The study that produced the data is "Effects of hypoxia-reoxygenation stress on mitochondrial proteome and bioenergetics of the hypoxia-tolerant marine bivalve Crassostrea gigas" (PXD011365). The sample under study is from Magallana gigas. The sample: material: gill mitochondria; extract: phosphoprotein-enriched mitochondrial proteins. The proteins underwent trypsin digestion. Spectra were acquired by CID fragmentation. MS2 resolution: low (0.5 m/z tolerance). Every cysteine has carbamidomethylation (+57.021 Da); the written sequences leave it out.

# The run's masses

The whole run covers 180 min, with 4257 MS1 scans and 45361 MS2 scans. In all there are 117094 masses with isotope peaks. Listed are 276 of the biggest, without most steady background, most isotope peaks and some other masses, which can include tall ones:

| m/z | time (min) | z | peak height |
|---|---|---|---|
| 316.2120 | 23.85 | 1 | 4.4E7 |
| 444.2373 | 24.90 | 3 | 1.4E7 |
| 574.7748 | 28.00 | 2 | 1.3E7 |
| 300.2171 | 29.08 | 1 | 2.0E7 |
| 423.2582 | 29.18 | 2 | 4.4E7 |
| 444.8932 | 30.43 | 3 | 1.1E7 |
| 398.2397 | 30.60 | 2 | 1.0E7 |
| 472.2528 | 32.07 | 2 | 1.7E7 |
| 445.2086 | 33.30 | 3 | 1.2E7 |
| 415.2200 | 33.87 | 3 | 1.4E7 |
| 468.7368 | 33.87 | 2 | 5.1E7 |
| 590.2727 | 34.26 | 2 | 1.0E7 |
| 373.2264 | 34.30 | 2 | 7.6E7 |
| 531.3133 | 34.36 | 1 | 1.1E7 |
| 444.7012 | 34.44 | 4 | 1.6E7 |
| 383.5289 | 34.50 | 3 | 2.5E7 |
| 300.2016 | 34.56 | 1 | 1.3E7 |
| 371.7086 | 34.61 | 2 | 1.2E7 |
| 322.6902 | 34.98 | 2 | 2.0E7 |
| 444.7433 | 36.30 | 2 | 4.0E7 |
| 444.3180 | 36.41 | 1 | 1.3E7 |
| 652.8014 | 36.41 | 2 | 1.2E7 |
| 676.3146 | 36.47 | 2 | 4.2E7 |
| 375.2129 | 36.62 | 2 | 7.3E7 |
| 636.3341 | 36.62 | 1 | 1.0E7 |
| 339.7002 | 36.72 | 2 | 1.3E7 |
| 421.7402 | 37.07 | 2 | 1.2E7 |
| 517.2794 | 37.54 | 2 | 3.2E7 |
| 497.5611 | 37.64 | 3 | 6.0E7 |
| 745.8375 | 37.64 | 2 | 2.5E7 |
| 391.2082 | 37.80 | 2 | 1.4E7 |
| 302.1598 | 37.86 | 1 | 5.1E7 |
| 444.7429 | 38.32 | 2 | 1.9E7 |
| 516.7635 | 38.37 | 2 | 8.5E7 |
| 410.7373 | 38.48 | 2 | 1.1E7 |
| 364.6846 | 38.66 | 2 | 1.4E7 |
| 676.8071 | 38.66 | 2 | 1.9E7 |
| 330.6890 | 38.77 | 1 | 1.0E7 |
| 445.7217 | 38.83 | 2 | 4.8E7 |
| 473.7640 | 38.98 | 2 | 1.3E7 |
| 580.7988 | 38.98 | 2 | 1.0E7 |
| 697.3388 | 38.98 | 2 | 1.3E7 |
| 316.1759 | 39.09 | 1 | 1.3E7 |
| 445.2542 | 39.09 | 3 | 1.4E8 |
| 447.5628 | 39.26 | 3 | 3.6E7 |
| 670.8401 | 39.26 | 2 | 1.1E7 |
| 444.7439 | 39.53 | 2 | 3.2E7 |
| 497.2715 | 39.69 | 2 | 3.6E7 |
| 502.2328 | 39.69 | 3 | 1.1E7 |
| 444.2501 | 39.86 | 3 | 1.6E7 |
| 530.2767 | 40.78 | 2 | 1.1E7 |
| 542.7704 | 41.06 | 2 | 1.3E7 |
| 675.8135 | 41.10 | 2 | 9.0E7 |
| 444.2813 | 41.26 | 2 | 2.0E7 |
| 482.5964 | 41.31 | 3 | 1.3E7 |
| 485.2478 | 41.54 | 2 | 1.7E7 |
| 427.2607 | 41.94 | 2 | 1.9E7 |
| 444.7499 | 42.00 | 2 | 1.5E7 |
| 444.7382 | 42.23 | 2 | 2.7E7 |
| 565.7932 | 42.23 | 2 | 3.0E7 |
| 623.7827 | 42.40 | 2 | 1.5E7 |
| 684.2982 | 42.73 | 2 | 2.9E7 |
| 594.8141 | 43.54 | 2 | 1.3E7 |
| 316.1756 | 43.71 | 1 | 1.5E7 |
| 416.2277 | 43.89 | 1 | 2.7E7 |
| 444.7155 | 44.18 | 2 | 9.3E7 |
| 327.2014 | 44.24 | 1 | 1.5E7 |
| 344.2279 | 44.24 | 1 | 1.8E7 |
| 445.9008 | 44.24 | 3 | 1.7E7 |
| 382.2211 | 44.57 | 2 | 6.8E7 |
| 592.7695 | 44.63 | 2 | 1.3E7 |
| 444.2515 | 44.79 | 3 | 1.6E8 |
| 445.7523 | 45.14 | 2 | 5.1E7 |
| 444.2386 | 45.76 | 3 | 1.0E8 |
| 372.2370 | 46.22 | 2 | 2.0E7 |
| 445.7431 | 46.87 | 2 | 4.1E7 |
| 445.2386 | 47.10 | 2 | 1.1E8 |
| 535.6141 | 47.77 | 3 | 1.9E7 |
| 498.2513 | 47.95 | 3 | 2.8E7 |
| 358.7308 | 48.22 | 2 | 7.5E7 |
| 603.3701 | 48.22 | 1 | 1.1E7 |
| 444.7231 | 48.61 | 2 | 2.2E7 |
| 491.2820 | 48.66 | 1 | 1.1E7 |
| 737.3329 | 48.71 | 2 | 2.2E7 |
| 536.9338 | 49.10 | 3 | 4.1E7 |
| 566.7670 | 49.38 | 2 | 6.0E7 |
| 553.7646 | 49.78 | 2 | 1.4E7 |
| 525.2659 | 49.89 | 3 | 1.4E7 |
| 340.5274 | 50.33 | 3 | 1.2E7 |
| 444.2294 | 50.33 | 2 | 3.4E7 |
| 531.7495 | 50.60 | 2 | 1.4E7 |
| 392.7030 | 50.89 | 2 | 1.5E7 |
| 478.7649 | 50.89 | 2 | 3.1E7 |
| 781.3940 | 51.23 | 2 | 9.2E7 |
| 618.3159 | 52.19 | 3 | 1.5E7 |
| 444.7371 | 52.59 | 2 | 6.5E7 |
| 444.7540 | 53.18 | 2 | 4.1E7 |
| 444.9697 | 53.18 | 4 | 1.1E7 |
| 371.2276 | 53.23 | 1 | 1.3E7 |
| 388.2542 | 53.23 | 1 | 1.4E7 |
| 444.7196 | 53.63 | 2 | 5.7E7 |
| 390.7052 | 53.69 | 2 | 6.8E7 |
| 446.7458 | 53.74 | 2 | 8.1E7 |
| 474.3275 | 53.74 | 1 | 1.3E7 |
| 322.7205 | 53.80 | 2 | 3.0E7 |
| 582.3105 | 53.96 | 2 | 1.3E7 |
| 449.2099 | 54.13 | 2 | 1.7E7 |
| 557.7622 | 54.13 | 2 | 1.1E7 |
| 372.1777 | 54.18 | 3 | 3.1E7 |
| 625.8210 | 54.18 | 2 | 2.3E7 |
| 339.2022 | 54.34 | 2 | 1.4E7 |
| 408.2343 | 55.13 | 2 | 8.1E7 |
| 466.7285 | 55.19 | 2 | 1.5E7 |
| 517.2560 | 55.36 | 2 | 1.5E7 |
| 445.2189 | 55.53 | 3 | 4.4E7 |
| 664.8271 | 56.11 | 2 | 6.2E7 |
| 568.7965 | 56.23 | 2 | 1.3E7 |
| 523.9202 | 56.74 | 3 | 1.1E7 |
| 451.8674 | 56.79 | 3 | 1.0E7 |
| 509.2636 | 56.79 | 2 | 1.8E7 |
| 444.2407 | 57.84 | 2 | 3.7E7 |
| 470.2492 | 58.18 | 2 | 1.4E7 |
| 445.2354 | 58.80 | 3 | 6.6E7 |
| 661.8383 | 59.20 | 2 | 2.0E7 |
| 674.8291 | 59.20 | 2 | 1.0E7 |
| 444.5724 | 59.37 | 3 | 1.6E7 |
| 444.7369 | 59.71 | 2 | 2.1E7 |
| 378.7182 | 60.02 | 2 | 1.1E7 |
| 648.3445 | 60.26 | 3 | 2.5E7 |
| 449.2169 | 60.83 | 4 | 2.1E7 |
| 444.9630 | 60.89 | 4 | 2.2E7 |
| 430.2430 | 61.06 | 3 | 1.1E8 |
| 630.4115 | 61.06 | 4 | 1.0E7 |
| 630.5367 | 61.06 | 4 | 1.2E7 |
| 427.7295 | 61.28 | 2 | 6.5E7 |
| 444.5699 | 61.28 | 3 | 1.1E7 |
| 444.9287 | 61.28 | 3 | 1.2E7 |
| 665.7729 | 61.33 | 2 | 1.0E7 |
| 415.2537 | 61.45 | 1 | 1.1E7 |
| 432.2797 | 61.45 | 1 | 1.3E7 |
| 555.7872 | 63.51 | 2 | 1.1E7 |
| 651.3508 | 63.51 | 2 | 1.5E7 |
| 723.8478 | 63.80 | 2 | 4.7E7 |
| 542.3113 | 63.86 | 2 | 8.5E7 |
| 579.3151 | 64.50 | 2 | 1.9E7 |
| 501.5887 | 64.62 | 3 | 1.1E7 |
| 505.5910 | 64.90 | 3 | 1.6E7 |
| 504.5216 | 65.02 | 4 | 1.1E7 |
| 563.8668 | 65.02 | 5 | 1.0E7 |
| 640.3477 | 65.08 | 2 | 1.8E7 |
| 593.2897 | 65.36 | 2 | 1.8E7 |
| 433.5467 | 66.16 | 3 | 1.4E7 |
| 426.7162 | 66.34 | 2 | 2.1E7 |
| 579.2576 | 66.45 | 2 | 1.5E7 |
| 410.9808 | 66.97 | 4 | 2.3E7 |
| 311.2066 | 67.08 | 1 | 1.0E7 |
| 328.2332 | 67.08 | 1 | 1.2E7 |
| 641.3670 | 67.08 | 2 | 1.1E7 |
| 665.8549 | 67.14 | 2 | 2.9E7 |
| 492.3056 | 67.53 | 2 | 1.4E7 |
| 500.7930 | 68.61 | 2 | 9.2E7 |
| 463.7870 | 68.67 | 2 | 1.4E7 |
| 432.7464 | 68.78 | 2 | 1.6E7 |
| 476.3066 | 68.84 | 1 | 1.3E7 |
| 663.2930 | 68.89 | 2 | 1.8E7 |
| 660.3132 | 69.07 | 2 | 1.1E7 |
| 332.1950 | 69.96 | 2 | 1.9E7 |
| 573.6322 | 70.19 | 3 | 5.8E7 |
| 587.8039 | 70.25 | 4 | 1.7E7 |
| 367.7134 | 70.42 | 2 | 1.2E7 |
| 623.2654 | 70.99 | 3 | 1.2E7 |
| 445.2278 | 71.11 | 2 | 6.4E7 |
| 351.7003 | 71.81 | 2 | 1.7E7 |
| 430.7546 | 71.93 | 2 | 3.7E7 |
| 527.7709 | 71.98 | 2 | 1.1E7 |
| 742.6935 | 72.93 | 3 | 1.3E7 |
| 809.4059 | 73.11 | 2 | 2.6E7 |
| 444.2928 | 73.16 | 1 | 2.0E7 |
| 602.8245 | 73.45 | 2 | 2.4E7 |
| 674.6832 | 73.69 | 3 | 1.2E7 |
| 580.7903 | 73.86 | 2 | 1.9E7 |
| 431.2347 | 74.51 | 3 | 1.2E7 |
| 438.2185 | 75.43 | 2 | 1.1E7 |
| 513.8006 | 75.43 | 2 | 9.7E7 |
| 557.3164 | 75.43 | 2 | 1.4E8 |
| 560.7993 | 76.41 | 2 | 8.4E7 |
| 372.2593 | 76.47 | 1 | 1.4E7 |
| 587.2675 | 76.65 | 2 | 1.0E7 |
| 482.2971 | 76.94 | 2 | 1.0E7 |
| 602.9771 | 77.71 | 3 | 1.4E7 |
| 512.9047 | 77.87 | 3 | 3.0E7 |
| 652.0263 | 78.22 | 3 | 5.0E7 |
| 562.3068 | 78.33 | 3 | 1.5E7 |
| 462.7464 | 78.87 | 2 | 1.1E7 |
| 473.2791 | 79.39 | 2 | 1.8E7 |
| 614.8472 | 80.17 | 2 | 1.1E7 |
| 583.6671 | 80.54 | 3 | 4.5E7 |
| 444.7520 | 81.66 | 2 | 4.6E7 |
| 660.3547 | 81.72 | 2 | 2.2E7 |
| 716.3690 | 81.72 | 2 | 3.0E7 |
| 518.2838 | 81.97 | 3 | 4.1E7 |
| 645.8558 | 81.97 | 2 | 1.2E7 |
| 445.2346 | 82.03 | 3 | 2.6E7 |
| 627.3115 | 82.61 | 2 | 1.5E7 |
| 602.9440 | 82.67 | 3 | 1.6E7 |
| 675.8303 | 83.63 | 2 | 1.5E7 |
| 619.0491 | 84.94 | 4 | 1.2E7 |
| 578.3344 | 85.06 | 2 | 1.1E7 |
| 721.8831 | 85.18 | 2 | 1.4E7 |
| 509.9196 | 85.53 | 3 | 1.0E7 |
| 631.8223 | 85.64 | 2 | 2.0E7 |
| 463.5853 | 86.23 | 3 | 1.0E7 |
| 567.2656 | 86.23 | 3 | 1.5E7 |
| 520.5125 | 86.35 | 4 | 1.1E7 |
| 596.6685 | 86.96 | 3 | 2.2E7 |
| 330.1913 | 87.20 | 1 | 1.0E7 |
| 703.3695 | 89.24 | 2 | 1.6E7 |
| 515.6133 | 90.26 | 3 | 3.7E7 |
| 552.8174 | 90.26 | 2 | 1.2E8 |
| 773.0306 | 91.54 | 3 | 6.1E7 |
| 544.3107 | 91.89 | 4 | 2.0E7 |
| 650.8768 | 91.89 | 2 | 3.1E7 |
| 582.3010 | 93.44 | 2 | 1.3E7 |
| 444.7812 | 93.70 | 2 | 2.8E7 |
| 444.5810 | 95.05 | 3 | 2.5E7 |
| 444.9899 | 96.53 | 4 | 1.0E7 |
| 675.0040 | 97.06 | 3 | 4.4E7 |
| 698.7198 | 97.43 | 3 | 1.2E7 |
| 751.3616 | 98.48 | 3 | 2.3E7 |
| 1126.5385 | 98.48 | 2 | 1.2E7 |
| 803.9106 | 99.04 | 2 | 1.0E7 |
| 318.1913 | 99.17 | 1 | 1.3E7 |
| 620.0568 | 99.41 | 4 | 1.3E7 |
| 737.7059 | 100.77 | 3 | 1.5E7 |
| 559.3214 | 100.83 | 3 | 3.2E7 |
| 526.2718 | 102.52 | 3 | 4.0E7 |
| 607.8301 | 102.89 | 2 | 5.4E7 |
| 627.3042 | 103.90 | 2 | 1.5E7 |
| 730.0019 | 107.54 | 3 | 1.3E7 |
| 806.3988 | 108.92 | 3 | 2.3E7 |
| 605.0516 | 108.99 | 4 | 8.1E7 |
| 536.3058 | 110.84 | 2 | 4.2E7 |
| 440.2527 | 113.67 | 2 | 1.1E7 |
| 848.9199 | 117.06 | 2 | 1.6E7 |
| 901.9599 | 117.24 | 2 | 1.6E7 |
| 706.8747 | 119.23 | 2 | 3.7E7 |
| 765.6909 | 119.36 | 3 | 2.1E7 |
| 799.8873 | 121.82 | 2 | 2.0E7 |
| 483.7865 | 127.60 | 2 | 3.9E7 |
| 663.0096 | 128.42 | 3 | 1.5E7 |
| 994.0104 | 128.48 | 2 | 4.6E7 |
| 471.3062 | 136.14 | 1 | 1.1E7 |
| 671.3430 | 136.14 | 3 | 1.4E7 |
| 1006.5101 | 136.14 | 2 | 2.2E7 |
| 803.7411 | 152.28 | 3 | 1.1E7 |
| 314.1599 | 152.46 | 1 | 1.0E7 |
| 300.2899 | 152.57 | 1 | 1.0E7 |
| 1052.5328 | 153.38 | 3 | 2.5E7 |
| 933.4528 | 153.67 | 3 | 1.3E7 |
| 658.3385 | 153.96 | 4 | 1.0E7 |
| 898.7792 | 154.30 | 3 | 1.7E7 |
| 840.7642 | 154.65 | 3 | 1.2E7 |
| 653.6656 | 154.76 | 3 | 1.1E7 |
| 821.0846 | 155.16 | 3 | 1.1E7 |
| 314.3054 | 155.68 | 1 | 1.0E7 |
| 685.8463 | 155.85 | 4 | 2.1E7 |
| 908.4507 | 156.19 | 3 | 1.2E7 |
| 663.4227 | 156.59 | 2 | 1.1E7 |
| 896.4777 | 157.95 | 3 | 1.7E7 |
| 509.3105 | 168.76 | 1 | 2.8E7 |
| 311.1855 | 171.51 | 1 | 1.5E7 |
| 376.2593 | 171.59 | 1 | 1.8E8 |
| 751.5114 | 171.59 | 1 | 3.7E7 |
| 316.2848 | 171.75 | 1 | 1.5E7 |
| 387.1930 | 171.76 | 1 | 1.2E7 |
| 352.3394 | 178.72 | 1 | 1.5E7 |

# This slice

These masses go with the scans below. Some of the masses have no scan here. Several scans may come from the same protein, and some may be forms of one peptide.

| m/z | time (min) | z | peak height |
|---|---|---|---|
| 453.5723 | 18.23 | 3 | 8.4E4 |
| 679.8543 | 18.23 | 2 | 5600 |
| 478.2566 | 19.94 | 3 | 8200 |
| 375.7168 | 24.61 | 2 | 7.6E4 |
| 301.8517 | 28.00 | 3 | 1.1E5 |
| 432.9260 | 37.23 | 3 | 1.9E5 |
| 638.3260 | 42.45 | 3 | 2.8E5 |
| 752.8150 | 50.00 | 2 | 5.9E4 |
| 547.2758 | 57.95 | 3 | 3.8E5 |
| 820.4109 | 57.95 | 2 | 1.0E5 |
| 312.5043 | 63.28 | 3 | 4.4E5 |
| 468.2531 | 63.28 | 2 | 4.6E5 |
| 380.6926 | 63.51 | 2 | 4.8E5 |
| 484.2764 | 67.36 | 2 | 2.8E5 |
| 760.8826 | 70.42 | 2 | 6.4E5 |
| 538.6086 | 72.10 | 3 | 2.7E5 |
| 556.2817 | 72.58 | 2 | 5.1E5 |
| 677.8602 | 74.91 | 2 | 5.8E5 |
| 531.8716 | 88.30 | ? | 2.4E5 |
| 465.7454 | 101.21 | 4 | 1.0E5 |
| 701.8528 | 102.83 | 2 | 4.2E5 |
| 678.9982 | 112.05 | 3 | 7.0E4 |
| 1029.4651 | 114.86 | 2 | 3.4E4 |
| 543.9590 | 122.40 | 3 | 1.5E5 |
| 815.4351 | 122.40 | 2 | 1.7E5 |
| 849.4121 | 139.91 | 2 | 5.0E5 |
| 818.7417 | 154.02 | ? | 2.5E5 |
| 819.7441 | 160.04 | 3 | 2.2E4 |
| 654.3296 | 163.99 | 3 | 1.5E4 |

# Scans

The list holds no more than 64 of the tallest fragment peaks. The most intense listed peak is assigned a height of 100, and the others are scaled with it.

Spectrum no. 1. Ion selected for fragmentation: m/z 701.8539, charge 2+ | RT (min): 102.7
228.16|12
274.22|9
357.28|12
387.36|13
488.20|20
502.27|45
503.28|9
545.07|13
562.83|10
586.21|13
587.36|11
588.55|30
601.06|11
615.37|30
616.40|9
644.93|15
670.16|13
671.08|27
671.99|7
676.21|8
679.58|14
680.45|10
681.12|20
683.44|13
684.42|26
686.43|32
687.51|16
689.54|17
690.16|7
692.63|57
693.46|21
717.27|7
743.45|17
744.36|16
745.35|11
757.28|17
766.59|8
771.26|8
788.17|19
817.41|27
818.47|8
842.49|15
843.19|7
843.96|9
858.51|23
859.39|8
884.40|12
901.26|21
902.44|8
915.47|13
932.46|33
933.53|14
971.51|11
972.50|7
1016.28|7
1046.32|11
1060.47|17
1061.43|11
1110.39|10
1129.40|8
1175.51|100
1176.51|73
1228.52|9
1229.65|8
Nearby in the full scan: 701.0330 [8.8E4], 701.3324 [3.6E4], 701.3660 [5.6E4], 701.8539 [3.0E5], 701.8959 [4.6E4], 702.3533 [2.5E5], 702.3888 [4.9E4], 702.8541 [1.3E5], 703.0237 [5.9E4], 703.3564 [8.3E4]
Fragment annotation: y10 at 1175.51, y10 isotope at 1176.51, p-H2O²⁺ at 692.63, y4 at 502.27, y8 at 932.46, y6 at 686.43, y5 at 615.37, y7 at 817.41, b8 at 901.26, b7 at 788.17, y9 at 1060.47, y6 isotope at 687.51, y11²⁺ at 644.93, y8 isotope at 933.53, y8-NH3 at 915.47, y3 at 387.36, b5 at 586.21, b8-NH3 at 884.40, b2 at 228.16, y9 isotope at 1061.43, b11 at 1228.52, y2 at 274.22, y5 isotope at 616.40, y4 isotope at 503.28, b10 at 1129.40, b11 isotope at 1229.65, b8 isotope at 902.44, y7 isotope at 818.47, b7-NH3 at 771.26, b6 at 717.27, b9 at 1016.28
Putative peptide: NIDQDMALDIVR
Reliability: near certain, 99%

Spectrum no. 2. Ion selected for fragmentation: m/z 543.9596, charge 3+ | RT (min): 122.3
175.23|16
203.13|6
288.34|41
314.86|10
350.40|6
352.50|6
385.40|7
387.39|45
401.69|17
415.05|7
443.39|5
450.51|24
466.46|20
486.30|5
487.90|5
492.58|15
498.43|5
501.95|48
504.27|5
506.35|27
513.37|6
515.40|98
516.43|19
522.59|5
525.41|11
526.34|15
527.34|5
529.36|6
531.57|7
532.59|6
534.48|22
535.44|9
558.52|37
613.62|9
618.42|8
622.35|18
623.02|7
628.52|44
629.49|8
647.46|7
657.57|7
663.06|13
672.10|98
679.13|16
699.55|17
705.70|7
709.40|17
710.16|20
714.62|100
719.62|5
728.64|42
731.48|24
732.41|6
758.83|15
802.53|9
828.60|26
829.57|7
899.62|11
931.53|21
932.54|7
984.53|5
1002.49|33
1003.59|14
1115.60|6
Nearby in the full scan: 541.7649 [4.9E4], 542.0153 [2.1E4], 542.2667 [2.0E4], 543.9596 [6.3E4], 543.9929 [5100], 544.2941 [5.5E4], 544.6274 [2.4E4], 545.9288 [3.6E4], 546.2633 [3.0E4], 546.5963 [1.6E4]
Fragment annotation: y13²⁺ at 714.62, b13²⁺ at 672.10, y4 at 515.40, b10²⁺ at 501.95, y3 at 387.39, y5 at 628.52, b14²⁺ at 728.64, y2 at 288.34, b11²⁺ at 558.52, b10 at 1002.49, y7 at 828.60, b7 at 731.48, y8²⁺ at 450.51, b9 at 931.53, b9²⁺ at 466.46, y4 isotope at 516.43, b12²⁺ at 622.35, b8²⁺ at 401.69, y6 at 699.55, y12²⁺ at 679.13, y1 at 175.23, b10 isotope at 1003.59, b13-H2O²⁺ at 663.06, y8 at 899.62, y5²⁺ at 314.86, b8 at 802.53, b12-H2O²⁺ at 613.62, b6 at 618.42, y5 isotope at 629.49, y7 isotope at 829.57, y7²⁺ at 415.05, b9 isotope at 932.54, b2 at 203.13, b11 at 1115.60, b7 isotope at 732.41, y6²⁺ at 350.40, b10-H2O at 984.53, b14-H2O²⁺ at 719.62, b5-H2O at 486.30, b5 at 504.27
Putative peptide: AMATENIAEALQVIR
Reliability: near certain, 99%

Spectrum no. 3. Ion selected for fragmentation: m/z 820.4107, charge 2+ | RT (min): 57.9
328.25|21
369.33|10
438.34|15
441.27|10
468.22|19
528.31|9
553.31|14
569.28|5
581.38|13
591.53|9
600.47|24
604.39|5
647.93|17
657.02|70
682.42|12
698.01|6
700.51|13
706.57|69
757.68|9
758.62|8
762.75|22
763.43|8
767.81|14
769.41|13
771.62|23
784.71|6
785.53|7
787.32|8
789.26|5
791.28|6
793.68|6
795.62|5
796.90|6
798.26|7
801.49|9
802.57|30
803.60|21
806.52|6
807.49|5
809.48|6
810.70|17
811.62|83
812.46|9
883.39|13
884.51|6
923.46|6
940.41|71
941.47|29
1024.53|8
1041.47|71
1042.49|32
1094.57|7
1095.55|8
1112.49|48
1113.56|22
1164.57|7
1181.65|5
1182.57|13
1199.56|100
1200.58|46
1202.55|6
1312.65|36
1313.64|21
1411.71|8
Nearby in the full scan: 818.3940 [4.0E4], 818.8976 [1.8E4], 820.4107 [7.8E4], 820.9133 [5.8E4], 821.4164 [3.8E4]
Fragment annotation: y11 at 1199.56, p-H2O²⁺ at 811.62, y8 at 940.41, y9 at 1041.47, y12²⁺ at 657.02, y13²⁺ at 706.57, y10 at 1112.49, y11 isotope at 1200.58, y12 at 1312.65, y9 isotope at 1042.49, y11²⁺ at 600.47, y10 isotope at 1113.56, b3 at 328.25, y12 isotope at 1313.64, y12-H2O²⁺ at 647.93, y3 at 438.34, y4 at 553.31, b6-H2O at 581.38, y6 at 769.41, y11-NH3 at 1182.57, b7 at 700.51, y7 at 883.39, y5 or b7-H2O at 682.42, b4 at 441.27, b5 at 528.31, y9-NH3 at 1024.53, y13 at 1411.71, y10-NH3 at 1095.55, y10-H2O at 1094.57, b12 at 1202.55, y8-NH3 at 923.46, y7 isotope at 884.51, y11-H2O at 1181.65
Putative peptide: DIVLSATGNSEDYKK
Reliability: near certain, 99%

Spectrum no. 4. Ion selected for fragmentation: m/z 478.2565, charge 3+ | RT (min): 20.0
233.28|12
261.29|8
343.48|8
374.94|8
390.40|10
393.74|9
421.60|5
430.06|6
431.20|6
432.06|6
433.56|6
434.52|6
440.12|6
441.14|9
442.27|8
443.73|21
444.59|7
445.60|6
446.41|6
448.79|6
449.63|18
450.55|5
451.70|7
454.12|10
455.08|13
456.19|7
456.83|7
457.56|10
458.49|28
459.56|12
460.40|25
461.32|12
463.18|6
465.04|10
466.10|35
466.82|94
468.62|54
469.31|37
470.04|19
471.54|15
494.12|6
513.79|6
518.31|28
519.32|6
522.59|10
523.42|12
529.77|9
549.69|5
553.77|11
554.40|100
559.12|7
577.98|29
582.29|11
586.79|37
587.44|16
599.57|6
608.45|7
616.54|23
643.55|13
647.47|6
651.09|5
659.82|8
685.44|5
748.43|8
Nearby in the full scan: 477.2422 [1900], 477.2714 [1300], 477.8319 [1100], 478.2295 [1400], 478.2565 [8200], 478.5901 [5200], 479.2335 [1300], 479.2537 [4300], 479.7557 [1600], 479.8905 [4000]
Fragment annotation: b4-NH3 at 469.31, y10²⁺ at 586.79, y4 at 518.31, b8²⁺ at 458.49, y11²⁺ at 643.55, b9²⁺ or y9²⁺ at 522.59, y3 at 390.40, b7²⁺ at 393.74, y6²⁺ at 374.94, y6 at 748.43, b2 at 261.29, y4 isotope at 519.32, b6 at 685.44
Putative peptide: FIKPAQTEQSQR
Reliability: near certain, 98%

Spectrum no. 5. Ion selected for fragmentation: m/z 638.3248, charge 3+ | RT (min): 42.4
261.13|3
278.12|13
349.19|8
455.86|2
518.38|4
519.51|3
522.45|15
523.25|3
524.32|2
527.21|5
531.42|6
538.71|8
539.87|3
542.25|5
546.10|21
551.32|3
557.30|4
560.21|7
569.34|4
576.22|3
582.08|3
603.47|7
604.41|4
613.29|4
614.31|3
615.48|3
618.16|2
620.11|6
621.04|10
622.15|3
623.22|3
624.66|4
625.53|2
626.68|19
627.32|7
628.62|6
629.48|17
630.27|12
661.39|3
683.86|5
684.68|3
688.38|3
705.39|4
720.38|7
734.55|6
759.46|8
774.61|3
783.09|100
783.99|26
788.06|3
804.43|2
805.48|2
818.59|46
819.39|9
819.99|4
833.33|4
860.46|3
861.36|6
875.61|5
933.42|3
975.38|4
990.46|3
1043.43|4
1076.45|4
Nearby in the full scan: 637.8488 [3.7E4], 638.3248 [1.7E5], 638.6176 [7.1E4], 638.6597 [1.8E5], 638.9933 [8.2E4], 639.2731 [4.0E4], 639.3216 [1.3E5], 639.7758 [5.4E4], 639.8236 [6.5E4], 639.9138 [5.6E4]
Fragment annotation: y14²⁺ at 783.09, y15²⁺ at 818.59, y15³⁺ at 546.10, y14³⁺ at 522.45, b2 at 278.12, b3 at 349.19, y12²⁺ at 683.86, y10²⁺ at 569.34, b2-NH3 at 261.13, y8²⁺ at 455.86
Putative peptide: YNAPTTQVQPVGDPNRR
Reliability: near certain, 99%

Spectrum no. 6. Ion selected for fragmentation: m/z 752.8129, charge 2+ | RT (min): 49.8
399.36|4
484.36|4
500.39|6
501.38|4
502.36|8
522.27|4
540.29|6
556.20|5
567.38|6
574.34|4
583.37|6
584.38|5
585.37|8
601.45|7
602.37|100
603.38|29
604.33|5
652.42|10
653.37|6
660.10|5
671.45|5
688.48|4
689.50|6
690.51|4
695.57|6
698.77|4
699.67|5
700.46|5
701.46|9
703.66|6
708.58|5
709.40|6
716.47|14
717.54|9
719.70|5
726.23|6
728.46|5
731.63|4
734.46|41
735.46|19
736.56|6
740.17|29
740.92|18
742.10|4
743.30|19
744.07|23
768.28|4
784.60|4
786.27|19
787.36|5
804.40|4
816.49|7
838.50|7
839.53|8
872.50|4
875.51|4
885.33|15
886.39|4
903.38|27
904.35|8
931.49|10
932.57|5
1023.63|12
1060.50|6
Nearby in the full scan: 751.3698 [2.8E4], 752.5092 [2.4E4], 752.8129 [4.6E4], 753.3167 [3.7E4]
Fragment annotation: y5 at 602.37, y5 isotope at 603.38, b8 at 903.38, p-H2O²⁺ at 744.07, b7-H2O at 786.27, b8-H2O at 885.33, y8 at 931.49, y6 at 701.46, b8 isotope at 904.35, y5-NH3 at 585.37, y7 at 816.49, y9 at 1060.50, y8 isotope at 932.57, b7-H2O isotope at 787.36, b5-H2O at 556.20, b7 at 804.40, b8-H2O isotope at 886.39, b5 at 574.34
Putative peptide: EGEEEDDVPMAQR
Reliability: near certain, 99%

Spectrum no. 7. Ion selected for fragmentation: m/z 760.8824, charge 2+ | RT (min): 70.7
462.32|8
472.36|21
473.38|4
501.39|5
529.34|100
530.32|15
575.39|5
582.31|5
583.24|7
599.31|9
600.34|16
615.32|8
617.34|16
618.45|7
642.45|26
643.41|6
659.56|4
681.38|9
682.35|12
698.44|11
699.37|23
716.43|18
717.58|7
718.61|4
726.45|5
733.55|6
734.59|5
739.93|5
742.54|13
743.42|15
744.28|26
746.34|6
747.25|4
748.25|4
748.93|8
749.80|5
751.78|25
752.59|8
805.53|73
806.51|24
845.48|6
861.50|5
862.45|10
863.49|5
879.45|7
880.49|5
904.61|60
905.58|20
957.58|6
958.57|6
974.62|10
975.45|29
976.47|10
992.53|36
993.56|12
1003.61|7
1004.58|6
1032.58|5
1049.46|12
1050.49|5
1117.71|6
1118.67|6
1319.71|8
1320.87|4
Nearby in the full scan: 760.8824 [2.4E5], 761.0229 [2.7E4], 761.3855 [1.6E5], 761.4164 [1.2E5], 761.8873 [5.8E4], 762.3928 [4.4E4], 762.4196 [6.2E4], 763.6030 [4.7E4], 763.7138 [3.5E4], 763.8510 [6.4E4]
Fragment annotation: y5 at 529.34, y7 at 805.53, y8 at 904.61, b9 at 992.53, b9-NH3 at 975.45, y6 at 642.45, p-H2O²⁺ at 751.78, y7 isotope at 806.51, b7-NH3 at 699.37, y4 at 472.36, y8 isotope at 905.58, b7 at 716.43, b6 at 617.34, b6-NH3 at 600.34, y5 isotope at 530.32, b10 at 1049.46, b9 isotope at 993.56, b7-H2O at 698.44, b8-NH3 at 862.45, b9-H2O at 974.62, b9-NH3 isotope at 976.47, b6-H2O at 599.31, y12 at 1319.71, b8 at 879.45, y9 at 1003.61, b6 isotope at 618.45, y6 isotope at 643.41, y10 at 1117.71, b10-NH3 at 1032.58, b10 isotope at 1050.49, b8-H2O at 861.50, b8-NH3 isotope at 863.49, y4 isotope at 473.38, y12 isotope at 1320.87
Putative peptide: SNSDNVVYIGPEVK
Reliability: near certain, 99%

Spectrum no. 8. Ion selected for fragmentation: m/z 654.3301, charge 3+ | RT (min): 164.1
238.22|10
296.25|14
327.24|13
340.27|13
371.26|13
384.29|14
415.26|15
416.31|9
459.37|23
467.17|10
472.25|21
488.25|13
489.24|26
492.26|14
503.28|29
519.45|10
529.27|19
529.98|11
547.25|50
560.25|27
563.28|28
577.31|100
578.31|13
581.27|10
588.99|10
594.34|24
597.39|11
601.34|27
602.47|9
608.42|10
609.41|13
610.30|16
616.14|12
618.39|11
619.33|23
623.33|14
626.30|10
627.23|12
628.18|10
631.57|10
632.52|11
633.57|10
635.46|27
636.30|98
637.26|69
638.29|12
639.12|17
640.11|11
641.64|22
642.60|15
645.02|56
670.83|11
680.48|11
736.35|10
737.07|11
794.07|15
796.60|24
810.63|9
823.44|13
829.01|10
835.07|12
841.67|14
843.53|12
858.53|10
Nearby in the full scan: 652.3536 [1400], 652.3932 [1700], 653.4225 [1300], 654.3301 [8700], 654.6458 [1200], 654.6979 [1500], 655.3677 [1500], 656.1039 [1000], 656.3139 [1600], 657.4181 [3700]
Fragment annotation: no assignments
Putative peptide: no confident match

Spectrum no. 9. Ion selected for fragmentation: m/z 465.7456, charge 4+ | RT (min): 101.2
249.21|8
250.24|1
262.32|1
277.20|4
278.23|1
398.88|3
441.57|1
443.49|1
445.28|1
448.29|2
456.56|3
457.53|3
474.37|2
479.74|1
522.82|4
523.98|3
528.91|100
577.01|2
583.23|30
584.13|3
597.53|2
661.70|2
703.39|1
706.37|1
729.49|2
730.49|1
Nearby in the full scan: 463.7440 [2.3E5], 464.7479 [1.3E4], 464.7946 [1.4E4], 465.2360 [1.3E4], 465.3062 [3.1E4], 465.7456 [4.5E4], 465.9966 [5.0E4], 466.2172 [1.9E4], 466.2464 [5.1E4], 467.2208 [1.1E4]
Fragment annotation: y13³⁺ at 528.91, y14³⁺ at 583.23, a2 at 249.21, b2 at 277.20, b7²⁺ at 457.53
Putative peptide: LYFDKFVLKPSMEDK
Reliability: near certain, 99%

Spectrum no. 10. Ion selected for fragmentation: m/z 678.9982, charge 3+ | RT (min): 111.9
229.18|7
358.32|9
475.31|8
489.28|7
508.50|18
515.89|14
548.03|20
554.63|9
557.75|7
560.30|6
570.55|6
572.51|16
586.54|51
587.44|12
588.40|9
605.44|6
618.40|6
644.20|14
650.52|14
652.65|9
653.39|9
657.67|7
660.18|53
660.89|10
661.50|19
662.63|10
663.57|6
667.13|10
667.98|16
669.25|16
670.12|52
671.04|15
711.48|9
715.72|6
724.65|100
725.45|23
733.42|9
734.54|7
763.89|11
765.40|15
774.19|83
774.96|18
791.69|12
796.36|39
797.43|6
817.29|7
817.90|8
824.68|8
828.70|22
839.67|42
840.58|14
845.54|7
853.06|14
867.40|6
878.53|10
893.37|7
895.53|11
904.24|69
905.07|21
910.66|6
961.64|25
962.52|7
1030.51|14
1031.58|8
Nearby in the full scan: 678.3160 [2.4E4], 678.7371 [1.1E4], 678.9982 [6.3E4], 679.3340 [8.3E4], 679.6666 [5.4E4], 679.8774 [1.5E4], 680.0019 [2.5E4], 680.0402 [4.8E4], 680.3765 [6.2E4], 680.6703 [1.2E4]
Fragment annotation: y12²⁺ at 724.65, y13²⁺ at 774.19, y15²⁺ at 904.24, y11²⁺ at 660.18, y10²⁺ at 586.54, y14²⁺ at 839.67, y16²⁺ at 961.64, y8²⁺ at 508.50, b3 at 358.32, y9²⁺ at 557.75, y6 at 817.29, b2 at 229.18, b4 at 489.28
Putative peptide: IDEMVEFGVPTLDERER
Reliability: near certain, 99%

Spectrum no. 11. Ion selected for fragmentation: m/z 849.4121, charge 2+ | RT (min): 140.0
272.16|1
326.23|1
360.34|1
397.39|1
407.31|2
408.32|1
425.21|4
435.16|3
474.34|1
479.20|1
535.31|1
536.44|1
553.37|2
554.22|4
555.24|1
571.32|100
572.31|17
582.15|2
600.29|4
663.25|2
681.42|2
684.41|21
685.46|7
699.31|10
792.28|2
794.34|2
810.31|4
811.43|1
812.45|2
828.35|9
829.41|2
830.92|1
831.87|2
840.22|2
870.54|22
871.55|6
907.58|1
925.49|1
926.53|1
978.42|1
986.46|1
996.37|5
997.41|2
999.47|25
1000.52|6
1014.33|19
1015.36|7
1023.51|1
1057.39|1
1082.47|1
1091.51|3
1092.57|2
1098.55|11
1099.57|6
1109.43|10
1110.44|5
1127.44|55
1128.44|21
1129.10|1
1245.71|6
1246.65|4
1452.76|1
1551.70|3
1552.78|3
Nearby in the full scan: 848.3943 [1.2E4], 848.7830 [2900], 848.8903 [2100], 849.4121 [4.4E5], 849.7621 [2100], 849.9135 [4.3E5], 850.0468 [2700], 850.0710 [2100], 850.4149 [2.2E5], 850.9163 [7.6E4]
Fragment annotation: no assignments
Putative peptide: not identified

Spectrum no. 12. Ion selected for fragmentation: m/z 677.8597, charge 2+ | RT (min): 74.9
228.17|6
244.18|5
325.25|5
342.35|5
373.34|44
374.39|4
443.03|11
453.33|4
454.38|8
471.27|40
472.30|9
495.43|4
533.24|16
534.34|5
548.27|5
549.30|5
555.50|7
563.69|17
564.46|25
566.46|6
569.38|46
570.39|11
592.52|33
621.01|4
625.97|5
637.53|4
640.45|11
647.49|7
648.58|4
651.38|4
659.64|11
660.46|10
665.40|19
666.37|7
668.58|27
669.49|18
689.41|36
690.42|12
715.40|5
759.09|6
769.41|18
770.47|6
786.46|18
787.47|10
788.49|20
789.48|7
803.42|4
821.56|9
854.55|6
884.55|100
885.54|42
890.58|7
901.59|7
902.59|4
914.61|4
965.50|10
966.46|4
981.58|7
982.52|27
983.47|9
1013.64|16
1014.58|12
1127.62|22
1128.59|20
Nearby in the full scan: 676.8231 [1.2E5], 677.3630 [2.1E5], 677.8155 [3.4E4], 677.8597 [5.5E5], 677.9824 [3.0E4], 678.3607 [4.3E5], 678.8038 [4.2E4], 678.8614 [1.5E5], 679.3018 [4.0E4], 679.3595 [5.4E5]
Fragment annotation: y8 at 884.55, y5 at 569.38, y3 at 373.34, y8 isotope at 885.54, b4 at 471.27, b9 at 982.52, y10²⁺ at 564.46, y10 at 1127.62, y10 isotope at 1128.59, b7-NH3 at 769.41, b7 at 786.46, y9 at 1013.64, y9 isotope at 1014.58, y8²⁺ at 443.03, y5 isotope at 570.39, y6 at 640.45, b9-NH3 at 965.50, y7 at 787.47, y4 at 472.30, b9 isotope at 983.47, y4-H2O or b4-NH3 at 454.38, b2 at 228.17, b3 at 342.35, b3-NH3 at 325.25, b6 at 715.40, y3 isotope at 374.39, y11²⁺ at 621.01, b9-NH3 isotope at 966.46, b4-H2O at 453.33
Putative peptide: NLNEPFAPVPTR
Reliability: near certain, 99%

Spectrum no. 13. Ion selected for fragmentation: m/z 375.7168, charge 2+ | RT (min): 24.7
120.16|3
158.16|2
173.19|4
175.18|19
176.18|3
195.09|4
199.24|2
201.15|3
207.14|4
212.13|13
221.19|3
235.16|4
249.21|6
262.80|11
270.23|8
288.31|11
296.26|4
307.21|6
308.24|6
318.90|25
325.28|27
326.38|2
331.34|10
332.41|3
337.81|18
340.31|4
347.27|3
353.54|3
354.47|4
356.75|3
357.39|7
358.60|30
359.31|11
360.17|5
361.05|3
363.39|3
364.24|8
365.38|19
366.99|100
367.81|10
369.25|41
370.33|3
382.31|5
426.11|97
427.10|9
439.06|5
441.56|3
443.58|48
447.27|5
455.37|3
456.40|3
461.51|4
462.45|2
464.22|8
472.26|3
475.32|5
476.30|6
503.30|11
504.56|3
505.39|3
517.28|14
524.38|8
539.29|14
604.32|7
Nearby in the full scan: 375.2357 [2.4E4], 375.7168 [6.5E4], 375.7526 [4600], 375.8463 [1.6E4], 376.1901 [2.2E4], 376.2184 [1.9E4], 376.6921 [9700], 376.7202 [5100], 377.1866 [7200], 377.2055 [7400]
Fragment annotation: p-H2O²⁺ at 366.99, y4 at 426.11, y3 at 369.25, b3 at 325.28, y6²⁺ at 318.90, y1 at 175.18, y5 at 539.29, b2 at 212.13, y4 isotope at 427.10, b4-H2O at 364.24, b3-NH3 at 308.24, b3-H2O at 307.21, b4 at 382.31, b2-NH3 at 195.09, y3 isotope at 370.33, y1-NH3 at 158.16
Putative peptide: NPLGPPR
Reliability: very likely, 85%

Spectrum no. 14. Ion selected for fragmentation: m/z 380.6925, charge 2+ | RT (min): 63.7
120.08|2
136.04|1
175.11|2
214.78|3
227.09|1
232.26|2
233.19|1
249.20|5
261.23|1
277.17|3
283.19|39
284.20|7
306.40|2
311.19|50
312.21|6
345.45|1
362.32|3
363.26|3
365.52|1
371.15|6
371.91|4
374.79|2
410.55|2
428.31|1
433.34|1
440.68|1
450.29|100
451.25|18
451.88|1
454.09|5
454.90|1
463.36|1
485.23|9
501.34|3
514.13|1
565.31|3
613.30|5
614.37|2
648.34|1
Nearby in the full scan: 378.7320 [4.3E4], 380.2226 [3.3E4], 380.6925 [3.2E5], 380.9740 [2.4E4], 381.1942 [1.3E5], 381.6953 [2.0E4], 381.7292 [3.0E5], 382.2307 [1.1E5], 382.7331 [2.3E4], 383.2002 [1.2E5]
Fragment annotation: no assignments
Putative peptide: not identified

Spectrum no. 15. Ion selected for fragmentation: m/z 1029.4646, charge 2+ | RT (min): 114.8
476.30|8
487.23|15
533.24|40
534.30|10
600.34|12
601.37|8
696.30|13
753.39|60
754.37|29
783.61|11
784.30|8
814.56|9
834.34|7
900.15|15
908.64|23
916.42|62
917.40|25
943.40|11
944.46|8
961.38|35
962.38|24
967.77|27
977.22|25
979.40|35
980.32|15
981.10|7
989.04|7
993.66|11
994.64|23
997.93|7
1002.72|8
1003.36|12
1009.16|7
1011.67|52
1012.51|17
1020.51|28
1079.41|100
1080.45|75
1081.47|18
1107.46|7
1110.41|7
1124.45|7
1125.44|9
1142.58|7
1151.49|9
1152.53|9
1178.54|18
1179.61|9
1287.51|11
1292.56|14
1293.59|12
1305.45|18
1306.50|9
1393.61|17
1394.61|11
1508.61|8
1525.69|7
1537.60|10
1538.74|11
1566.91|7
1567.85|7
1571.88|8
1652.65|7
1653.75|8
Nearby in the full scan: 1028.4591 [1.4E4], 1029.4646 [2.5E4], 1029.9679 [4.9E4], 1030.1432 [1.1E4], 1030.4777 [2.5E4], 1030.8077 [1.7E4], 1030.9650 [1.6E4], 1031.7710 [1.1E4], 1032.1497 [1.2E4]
Fragment annotation: no assignments
Putative peptide: none found

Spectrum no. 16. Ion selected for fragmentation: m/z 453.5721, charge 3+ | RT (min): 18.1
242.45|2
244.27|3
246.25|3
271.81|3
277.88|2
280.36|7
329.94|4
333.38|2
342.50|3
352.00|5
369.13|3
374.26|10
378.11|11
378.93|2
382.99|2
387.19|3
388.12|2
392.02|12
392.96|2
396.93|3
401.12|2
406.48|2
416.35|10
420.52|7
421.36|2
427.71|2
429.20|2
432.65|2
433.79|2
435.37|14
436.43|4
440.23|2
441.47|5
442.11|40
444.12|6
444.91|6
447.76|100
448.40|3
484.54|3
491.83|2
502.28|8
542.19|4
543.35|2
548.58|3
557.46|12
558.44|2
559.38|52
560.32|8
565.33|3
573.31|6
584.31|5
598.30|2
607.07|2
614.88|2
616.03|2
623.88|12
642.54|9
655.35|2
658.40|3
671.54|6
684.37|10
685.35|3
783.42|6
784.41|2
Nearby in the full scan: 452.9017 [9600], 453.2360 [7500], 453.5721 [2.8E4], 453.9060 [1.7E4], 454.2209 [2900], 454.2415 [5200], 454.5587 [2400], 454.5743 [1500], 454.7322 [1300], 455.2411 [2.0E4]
Fragment annotation: p-H2O³⁺ at 447.76, y5 or y10²⁺ at 559.38, b7-H2O²⁺ at 392.02, b10²⁺ at 557.46, y3 at 374.26, b6-NH3 at 684.37, y4 at 502.28, b6-NH3 isotope at 685.35, y2 at 246.25, y6 at 658.40
Putative peptide: QLSKDEVGQQAR
Reliability: near certain, 99%

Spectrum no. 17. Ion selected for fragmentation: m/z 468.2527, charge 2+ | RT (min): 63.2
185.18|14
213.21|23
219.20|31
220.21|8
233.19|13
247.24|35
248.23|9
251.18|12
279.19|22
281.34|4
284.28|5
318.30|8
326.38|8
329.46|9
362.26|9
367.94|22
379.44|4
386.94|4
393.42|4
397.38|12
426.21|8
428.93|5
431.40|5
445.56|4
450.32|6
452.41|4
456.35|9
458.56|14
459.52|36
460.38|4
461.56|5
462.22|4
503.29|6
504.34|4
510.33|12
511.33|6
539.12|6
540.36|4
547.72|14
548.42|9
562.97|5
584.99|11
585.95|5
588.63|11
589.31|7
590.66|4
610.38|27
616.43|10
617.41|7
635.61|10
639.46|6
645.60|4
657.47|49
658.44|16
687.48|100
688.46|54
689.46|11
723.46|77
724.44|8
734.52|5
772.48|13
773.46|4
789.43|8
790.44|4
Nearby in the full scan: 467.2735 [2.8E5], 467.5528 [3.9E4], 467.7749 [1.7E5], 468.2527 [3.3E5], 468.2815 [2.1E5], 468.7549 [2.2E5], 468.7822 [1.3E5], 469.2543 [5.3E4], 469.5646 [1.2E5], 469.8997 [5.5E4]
Fragment annotation: y5 at 657.47, p-H2O²⁺ at 459.52, b2 at 279.19, y5 isotope at 658.44, y6 at 772.48, y3 at 397.38, a2 at 251.18, y4 at 510.33, y5²⁺ at 329.46, b6 at 789.43, b3 at 426.21, y5-H2O at 639.46, y2 at 284.28, b6 isotope at 790.44, y6 isotope at 773.46
Putative peptide: YDFIIHK
Reliability: near certain, 99%

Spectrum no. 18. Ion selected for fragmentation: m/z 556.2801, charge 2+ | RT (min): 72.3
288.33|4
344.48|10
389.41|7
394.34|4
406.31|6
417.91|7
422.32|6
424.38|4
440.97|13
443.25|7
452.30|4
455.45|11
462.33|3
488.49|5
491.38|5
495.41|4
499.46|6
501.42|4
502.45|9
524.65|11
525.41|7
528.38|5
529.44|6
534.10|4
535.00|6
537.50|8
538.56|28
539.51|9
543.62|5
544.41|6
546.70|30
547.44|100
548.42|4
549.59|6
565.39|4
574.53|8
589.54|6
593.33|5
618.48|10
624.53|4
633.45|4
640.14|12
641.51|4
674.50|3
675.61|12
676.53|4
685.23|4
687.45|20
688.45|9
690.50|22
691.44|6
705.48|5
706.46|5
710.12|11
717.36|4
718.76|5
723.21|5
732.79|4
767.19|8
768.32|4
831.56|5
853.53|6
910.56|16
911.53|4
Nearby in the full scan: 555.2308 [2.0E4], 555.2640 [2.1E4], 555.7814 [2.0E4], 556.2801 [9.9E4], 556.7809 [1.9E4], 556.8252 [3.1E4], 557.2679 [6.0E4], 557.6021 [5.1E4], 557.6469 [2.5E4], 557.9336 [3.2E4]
Fragment annotation: no assignments
Putative peptide: not identified

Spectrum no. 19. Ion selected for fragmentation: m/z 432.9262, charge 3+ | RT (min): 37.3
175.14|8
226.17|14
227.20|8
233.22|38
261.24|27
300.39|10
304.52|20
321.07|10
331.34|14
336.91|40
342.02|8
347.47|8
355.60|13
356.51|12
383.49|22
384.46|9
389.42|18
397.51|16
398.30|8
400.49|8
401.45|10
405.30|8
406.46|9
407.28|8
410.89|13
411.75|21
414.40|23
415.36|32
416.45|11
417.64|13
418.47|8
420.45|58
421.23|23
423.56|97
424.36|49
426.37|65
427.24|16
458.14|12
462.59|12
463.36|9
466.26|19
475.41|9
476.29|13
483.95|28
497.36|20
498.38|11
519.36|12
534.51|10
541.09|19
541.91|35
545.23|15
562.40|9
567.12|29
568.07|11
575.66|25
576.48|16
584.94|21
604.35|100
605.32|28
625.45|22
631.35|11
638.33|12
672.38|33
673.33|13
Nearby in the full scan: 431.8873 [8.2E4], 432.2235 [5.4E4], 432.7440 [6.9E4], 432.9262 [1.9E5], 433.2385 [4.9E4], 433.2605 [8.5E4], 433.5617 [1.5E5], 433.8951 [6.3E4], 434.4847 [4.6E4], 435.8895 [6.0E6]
Fragment annotation: b7²⁺ at 426.37, y6²⁺ at 336.91, y6 at 672.38, b8²⁺ at 483.95, b5 at 625.45, b4 at 497.36, y3 at 331.34, y6 isotope at 673.33, b9²⁺ at 519.36
Putative peptide: RLLNKPEDALK
Reliability: near certain, 99%

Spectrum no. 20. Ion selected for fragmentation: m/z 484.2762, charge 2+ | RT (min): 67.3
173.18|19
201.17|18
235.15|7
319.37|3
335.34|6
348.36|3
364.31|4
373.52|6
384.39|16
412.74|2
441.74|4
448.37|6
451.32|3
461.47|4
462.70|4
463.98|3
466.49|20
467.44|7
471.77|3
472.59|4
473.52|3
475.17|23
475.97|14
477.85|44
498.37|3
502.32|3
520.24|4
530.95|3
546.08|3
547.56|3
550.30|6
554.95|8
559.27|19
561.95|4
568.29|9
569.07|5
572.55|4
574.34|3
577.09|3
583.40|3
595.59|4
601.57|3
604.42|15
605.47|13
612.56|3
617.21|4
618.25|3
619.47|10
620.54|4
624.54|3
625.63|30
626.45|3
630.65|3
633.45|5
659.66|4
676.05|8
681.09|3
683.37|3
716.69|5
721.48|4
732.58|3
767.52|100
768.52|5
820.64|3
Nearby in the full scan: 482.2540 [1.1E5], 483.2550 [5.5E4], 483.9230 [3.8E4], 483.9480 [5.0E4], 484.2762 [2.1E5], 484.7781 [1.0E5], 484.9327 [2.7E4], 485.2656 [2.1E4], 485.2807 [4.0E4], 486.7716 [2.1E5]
Fragment annotation: y7 at 767.52, p-H2O²⁺ at 475.17, a2 at 173.18, b2 at 201.17, y7²⁺ at 384.39, y6 at 604.42, y4 at 448.37, y3 at 335.34, y7 isotope at 768.52, b6 at 633.45, b3 at 364.31, b5-H2O at 502.32
Putative peptide: SIYGVLSTK
Reliability: near certain, 99%

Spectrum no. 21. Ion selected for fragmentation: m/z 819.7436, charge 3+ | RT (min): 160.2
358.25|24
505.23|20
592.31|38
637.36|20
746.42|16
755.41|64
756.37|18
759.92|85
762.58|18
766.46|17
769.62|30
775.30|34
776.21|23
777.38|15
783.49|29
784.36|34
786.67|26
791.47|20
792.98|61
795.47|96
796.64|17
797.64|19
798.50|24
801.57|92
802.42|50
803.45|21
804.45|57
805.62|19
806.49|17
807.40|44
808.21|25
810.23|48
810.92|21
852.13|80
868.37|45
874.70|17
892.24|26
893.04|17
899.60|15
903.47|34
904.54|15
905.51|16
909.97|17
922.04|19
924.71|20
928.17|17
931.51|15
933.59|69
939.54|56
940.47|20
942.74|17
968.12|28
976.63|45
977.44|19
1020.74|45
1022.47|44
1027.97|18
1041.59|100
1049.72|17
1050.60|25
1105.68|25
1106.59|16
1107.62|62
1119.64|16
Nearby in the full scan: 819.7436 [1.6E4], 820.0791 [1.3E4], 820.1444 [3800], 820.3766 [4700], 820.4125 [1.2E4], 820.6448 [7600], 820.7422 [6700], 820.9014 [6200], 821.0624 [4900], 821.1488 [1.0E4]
Fragment annotation: y19²⁺ at 1041.59, b15²⁺ at 795.47, b14²⁺ at 759.92, b16²⁺ at 852.13, b17²⁺ at 933.59, y6 at 755.41, b20²⁺ at 1107.62, b7 at 804.45, y8 at 939.54, y7 at 868.37, y5 at 592.31, b8 at 903.47, b18-H2O²⁺ at 968.12, b19²⁺ at 1050.60, y3 at 358.25, y8 isotope at 940.47, y4 at 505.23, b12-H2O²⁺ at 637.36, b17-H2O²⁺ at 924.71, b7 isotope at 805.62, y6 isotope at 756.37, b10 at 1119.64, b8 isotope at 904.54
Putative peptide: DPYISDIVDTATQVALYSFNPK
Reliability: very likely, 90%

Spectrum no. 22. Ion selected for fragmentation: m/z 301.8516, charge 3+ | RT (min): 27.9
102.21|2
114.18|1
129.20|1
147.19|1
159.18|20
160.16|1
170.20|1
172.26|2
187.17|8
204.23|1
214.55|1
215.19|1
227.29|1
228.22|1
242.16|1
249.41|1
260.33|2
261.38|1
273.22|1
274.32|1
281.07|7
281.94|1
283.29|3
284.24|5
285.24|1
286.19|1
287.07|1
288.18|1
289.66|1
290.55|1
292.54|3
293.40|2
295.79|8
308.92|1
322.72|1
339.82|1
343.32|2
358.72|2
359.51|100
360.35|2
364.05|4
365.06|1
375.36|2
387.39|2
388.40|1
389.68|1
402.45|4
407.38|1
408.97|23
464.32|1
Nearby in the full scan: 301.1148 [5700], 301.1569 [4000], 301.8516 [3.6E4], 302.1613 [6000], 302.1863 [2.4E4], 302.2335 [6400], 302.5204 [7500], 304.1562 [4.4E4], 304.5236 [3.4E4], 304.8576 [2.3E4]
Fragment annotation: y6²⁺ at 359.51, y7²⁺ at 408.97, a2 at 159.18, b2 at 187.17
Putative peptide: SVRPGFIK
Reliability: near certain, 99%

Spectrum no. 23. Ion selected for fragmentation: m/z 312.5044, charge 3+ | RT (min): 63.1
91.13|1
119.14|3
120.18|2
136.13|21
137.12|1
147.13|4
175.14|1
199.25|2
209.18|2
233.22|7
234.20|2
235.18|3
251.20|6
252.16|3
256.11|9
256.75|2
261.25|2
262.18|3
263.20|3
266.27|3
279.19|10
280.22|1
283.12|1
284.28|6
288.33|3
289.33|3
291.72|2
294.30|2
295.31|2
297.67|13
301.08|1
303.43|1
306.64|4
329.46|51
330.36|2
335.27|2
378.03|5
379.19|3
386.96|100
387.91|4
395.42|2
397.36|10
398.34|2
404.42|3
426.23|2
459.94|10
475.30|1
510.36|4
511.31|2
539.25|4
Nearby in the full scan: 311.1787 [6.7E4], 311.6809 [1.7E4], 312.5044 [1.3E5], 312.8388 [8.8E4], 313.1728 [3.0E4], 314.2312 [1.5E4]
Same neutral mass as scan 17, at another charge and at about the same time. Recurring here: scan 17's b2, y2, y3, y4 and y5²⁺.
Fragment annotation: y6²⁺ at 386.96, y5²⁺ at 329.46, immonium Y at 136.13, b2 at 279.19, y3 at 397.36, y4²⁺ at 256.11, a2 at 251.20, y2 at 284.28, b4 at 539.25, y1 at 147.13, y4 at 510.36, y3 isotope at 398.34
Putative peptide: YDFIIHK
Reliability: near certain, 99%

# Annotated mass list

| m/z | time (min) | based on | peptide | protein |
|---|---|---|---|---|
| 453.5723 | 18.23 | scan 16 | QLSKDEVGQQAR | Bcl-2 Bcl-2 homology region 1-3 domain-containing protein (A0A8W8NLG0) |
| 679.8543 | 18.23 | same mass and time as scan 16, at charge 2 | QLSKDEVGQQAR | Bcl-2 Bcl-2 homology region 1-3 domain-containing protein (A0A8W8NLG0) |
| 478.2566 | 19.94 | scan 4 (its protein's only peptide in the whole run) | FIKPAQTEQSQR | Acyl-coenzyme A oxidase (A0A8W8ND23) (rests on one peptide) |
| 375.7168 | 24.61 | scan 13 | NPLGPPR | Tetraspanin-17 (K1PJD9) |
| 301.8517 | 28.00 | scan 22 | SVRPGFIK | HSac2 domain-containing protein (K1PH90) |
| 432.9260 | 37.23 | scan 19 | RLLNKPEDALK | AAA+ ATPase domain-containing protein (A0A8W8KGB7) |
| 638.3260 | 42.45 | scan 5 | YNAPTTQVQPVGDPNRR | C-Jun-amino-terminal kinase-interacting protein 4 (A0A8W8LCX3) |
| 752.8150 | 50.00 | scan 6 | EGEEEDDVPMAQR | C-Jun-amino-terminal kinase-interacting protein 4 (A0A8W8LCX3) |
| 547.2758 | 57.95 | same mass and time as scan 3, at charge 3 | DIVLSATGNSEDYKK | Coiled-coil domain-containing protein 51 (A0A8W8LXY5) |
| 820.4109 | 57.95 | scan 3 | DIVLSATGNSEDYKK | Coiled-coil domain-containing protein 51 (A0A8W8LXY5) |
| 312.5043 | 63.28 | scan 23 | YDFIIHK | HSac2 domain-containing protein (K1PH90) |
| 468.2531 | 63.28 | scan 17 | YDFIIHK | HSac2 domain-containing protein (K1PH90) |
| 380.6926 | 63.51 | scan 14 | unlabelled | - |
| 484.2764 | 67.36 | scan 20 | SIYGVLSTK | Disintegrin domain-containing protein (A0A8W8KXW3) |
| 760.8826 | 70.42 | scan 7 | SNSDNVVYIGPEVK | Coiled-coil domain-containing protein 51 (A0A8W8LXY5) |
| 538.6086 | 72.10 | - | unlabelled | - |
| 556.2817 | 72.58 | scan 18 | unlabelled | - |
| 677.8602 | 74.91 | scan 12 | NLNEPFAPVPTR | Tetraspanin-17 (K1PJD9) |
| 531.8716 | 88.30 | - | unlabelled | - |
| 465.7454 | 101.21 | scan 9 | LYFDKFVLKPSMEDK | AAA+ ATPase domain-containing protein (A0A8W8KGB7) |
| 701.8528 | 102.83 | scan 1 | NIDQDMALDIVR | Delta-1-pyrroline-5-carboxylate synthase (A0A8W8IKS0) |
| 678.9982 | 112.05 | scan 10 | IDEMVEFGVPTLDERER | AAA+ ATPase domain-containing protein (A0A8W8KGB7) |
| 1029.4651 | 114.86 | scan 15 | unlabelled | - |
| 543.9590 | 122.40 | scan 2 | AMATENIAEALQVIR | Coiled-coil domain-containing protein 51 (A0A8W8LXY5) |
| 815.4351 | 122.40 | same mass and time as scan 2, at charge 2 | AMATENIAEALQVIR | Coiled-coil domain-containing protein 51 (A0A8W8LXY5) |
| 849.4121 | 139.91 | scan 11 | unlabelled | - |
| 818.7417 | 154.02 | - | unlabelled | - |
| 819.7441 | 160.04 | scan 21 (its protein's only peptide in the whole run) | DPYISDIVDTATQVALYSFNPK | 5'-(N(7)-methylguanosine 5'-triphospho)-[mRNA] hydrolase (K1RLV6) (rests on one peptide) |
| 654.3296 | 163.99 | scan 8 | unlabelled | - |

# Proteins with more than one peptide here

- Scans 2, 3 and 7: 3 peptides of Coiled-coil domain-containing protein 51 (A0A8W8LXY5, Magallana gigas). These scans cover residues 197-211, 253-267 and 291-304 of its 345 residues.
- Scans 5 and 6: 2 peptides of C-Jun-amino-terminal kinase-interacting protein 4 (A0A8W8LCX3, Magallana gigas). These scans cover residues 601-613 and 699-715 of its 1501 residues.
- Scans 9, 10 and 19: 3 peptides of AAA+ ATPase domain-containing protein (A0A8W8KGB7, Magallana gigas). These scans cover residues 302-312, 463-479 and 483-497 of its 610 residues.
- Scans 12 and 13: 2 peptides of Tetraspanin-17 (CGI_10003317, K1PJD9, Magallana gigas). These scans cover residues 135-141 and 196-207 of its 209 residues.
- Scans 17, 22 and 23: 2 peptides of HSac2 domain-containing protein (CGI_10014127, K1PH90, Magallana gigas). These scans cover residues 71-78 and 145-151 of its 294 residues.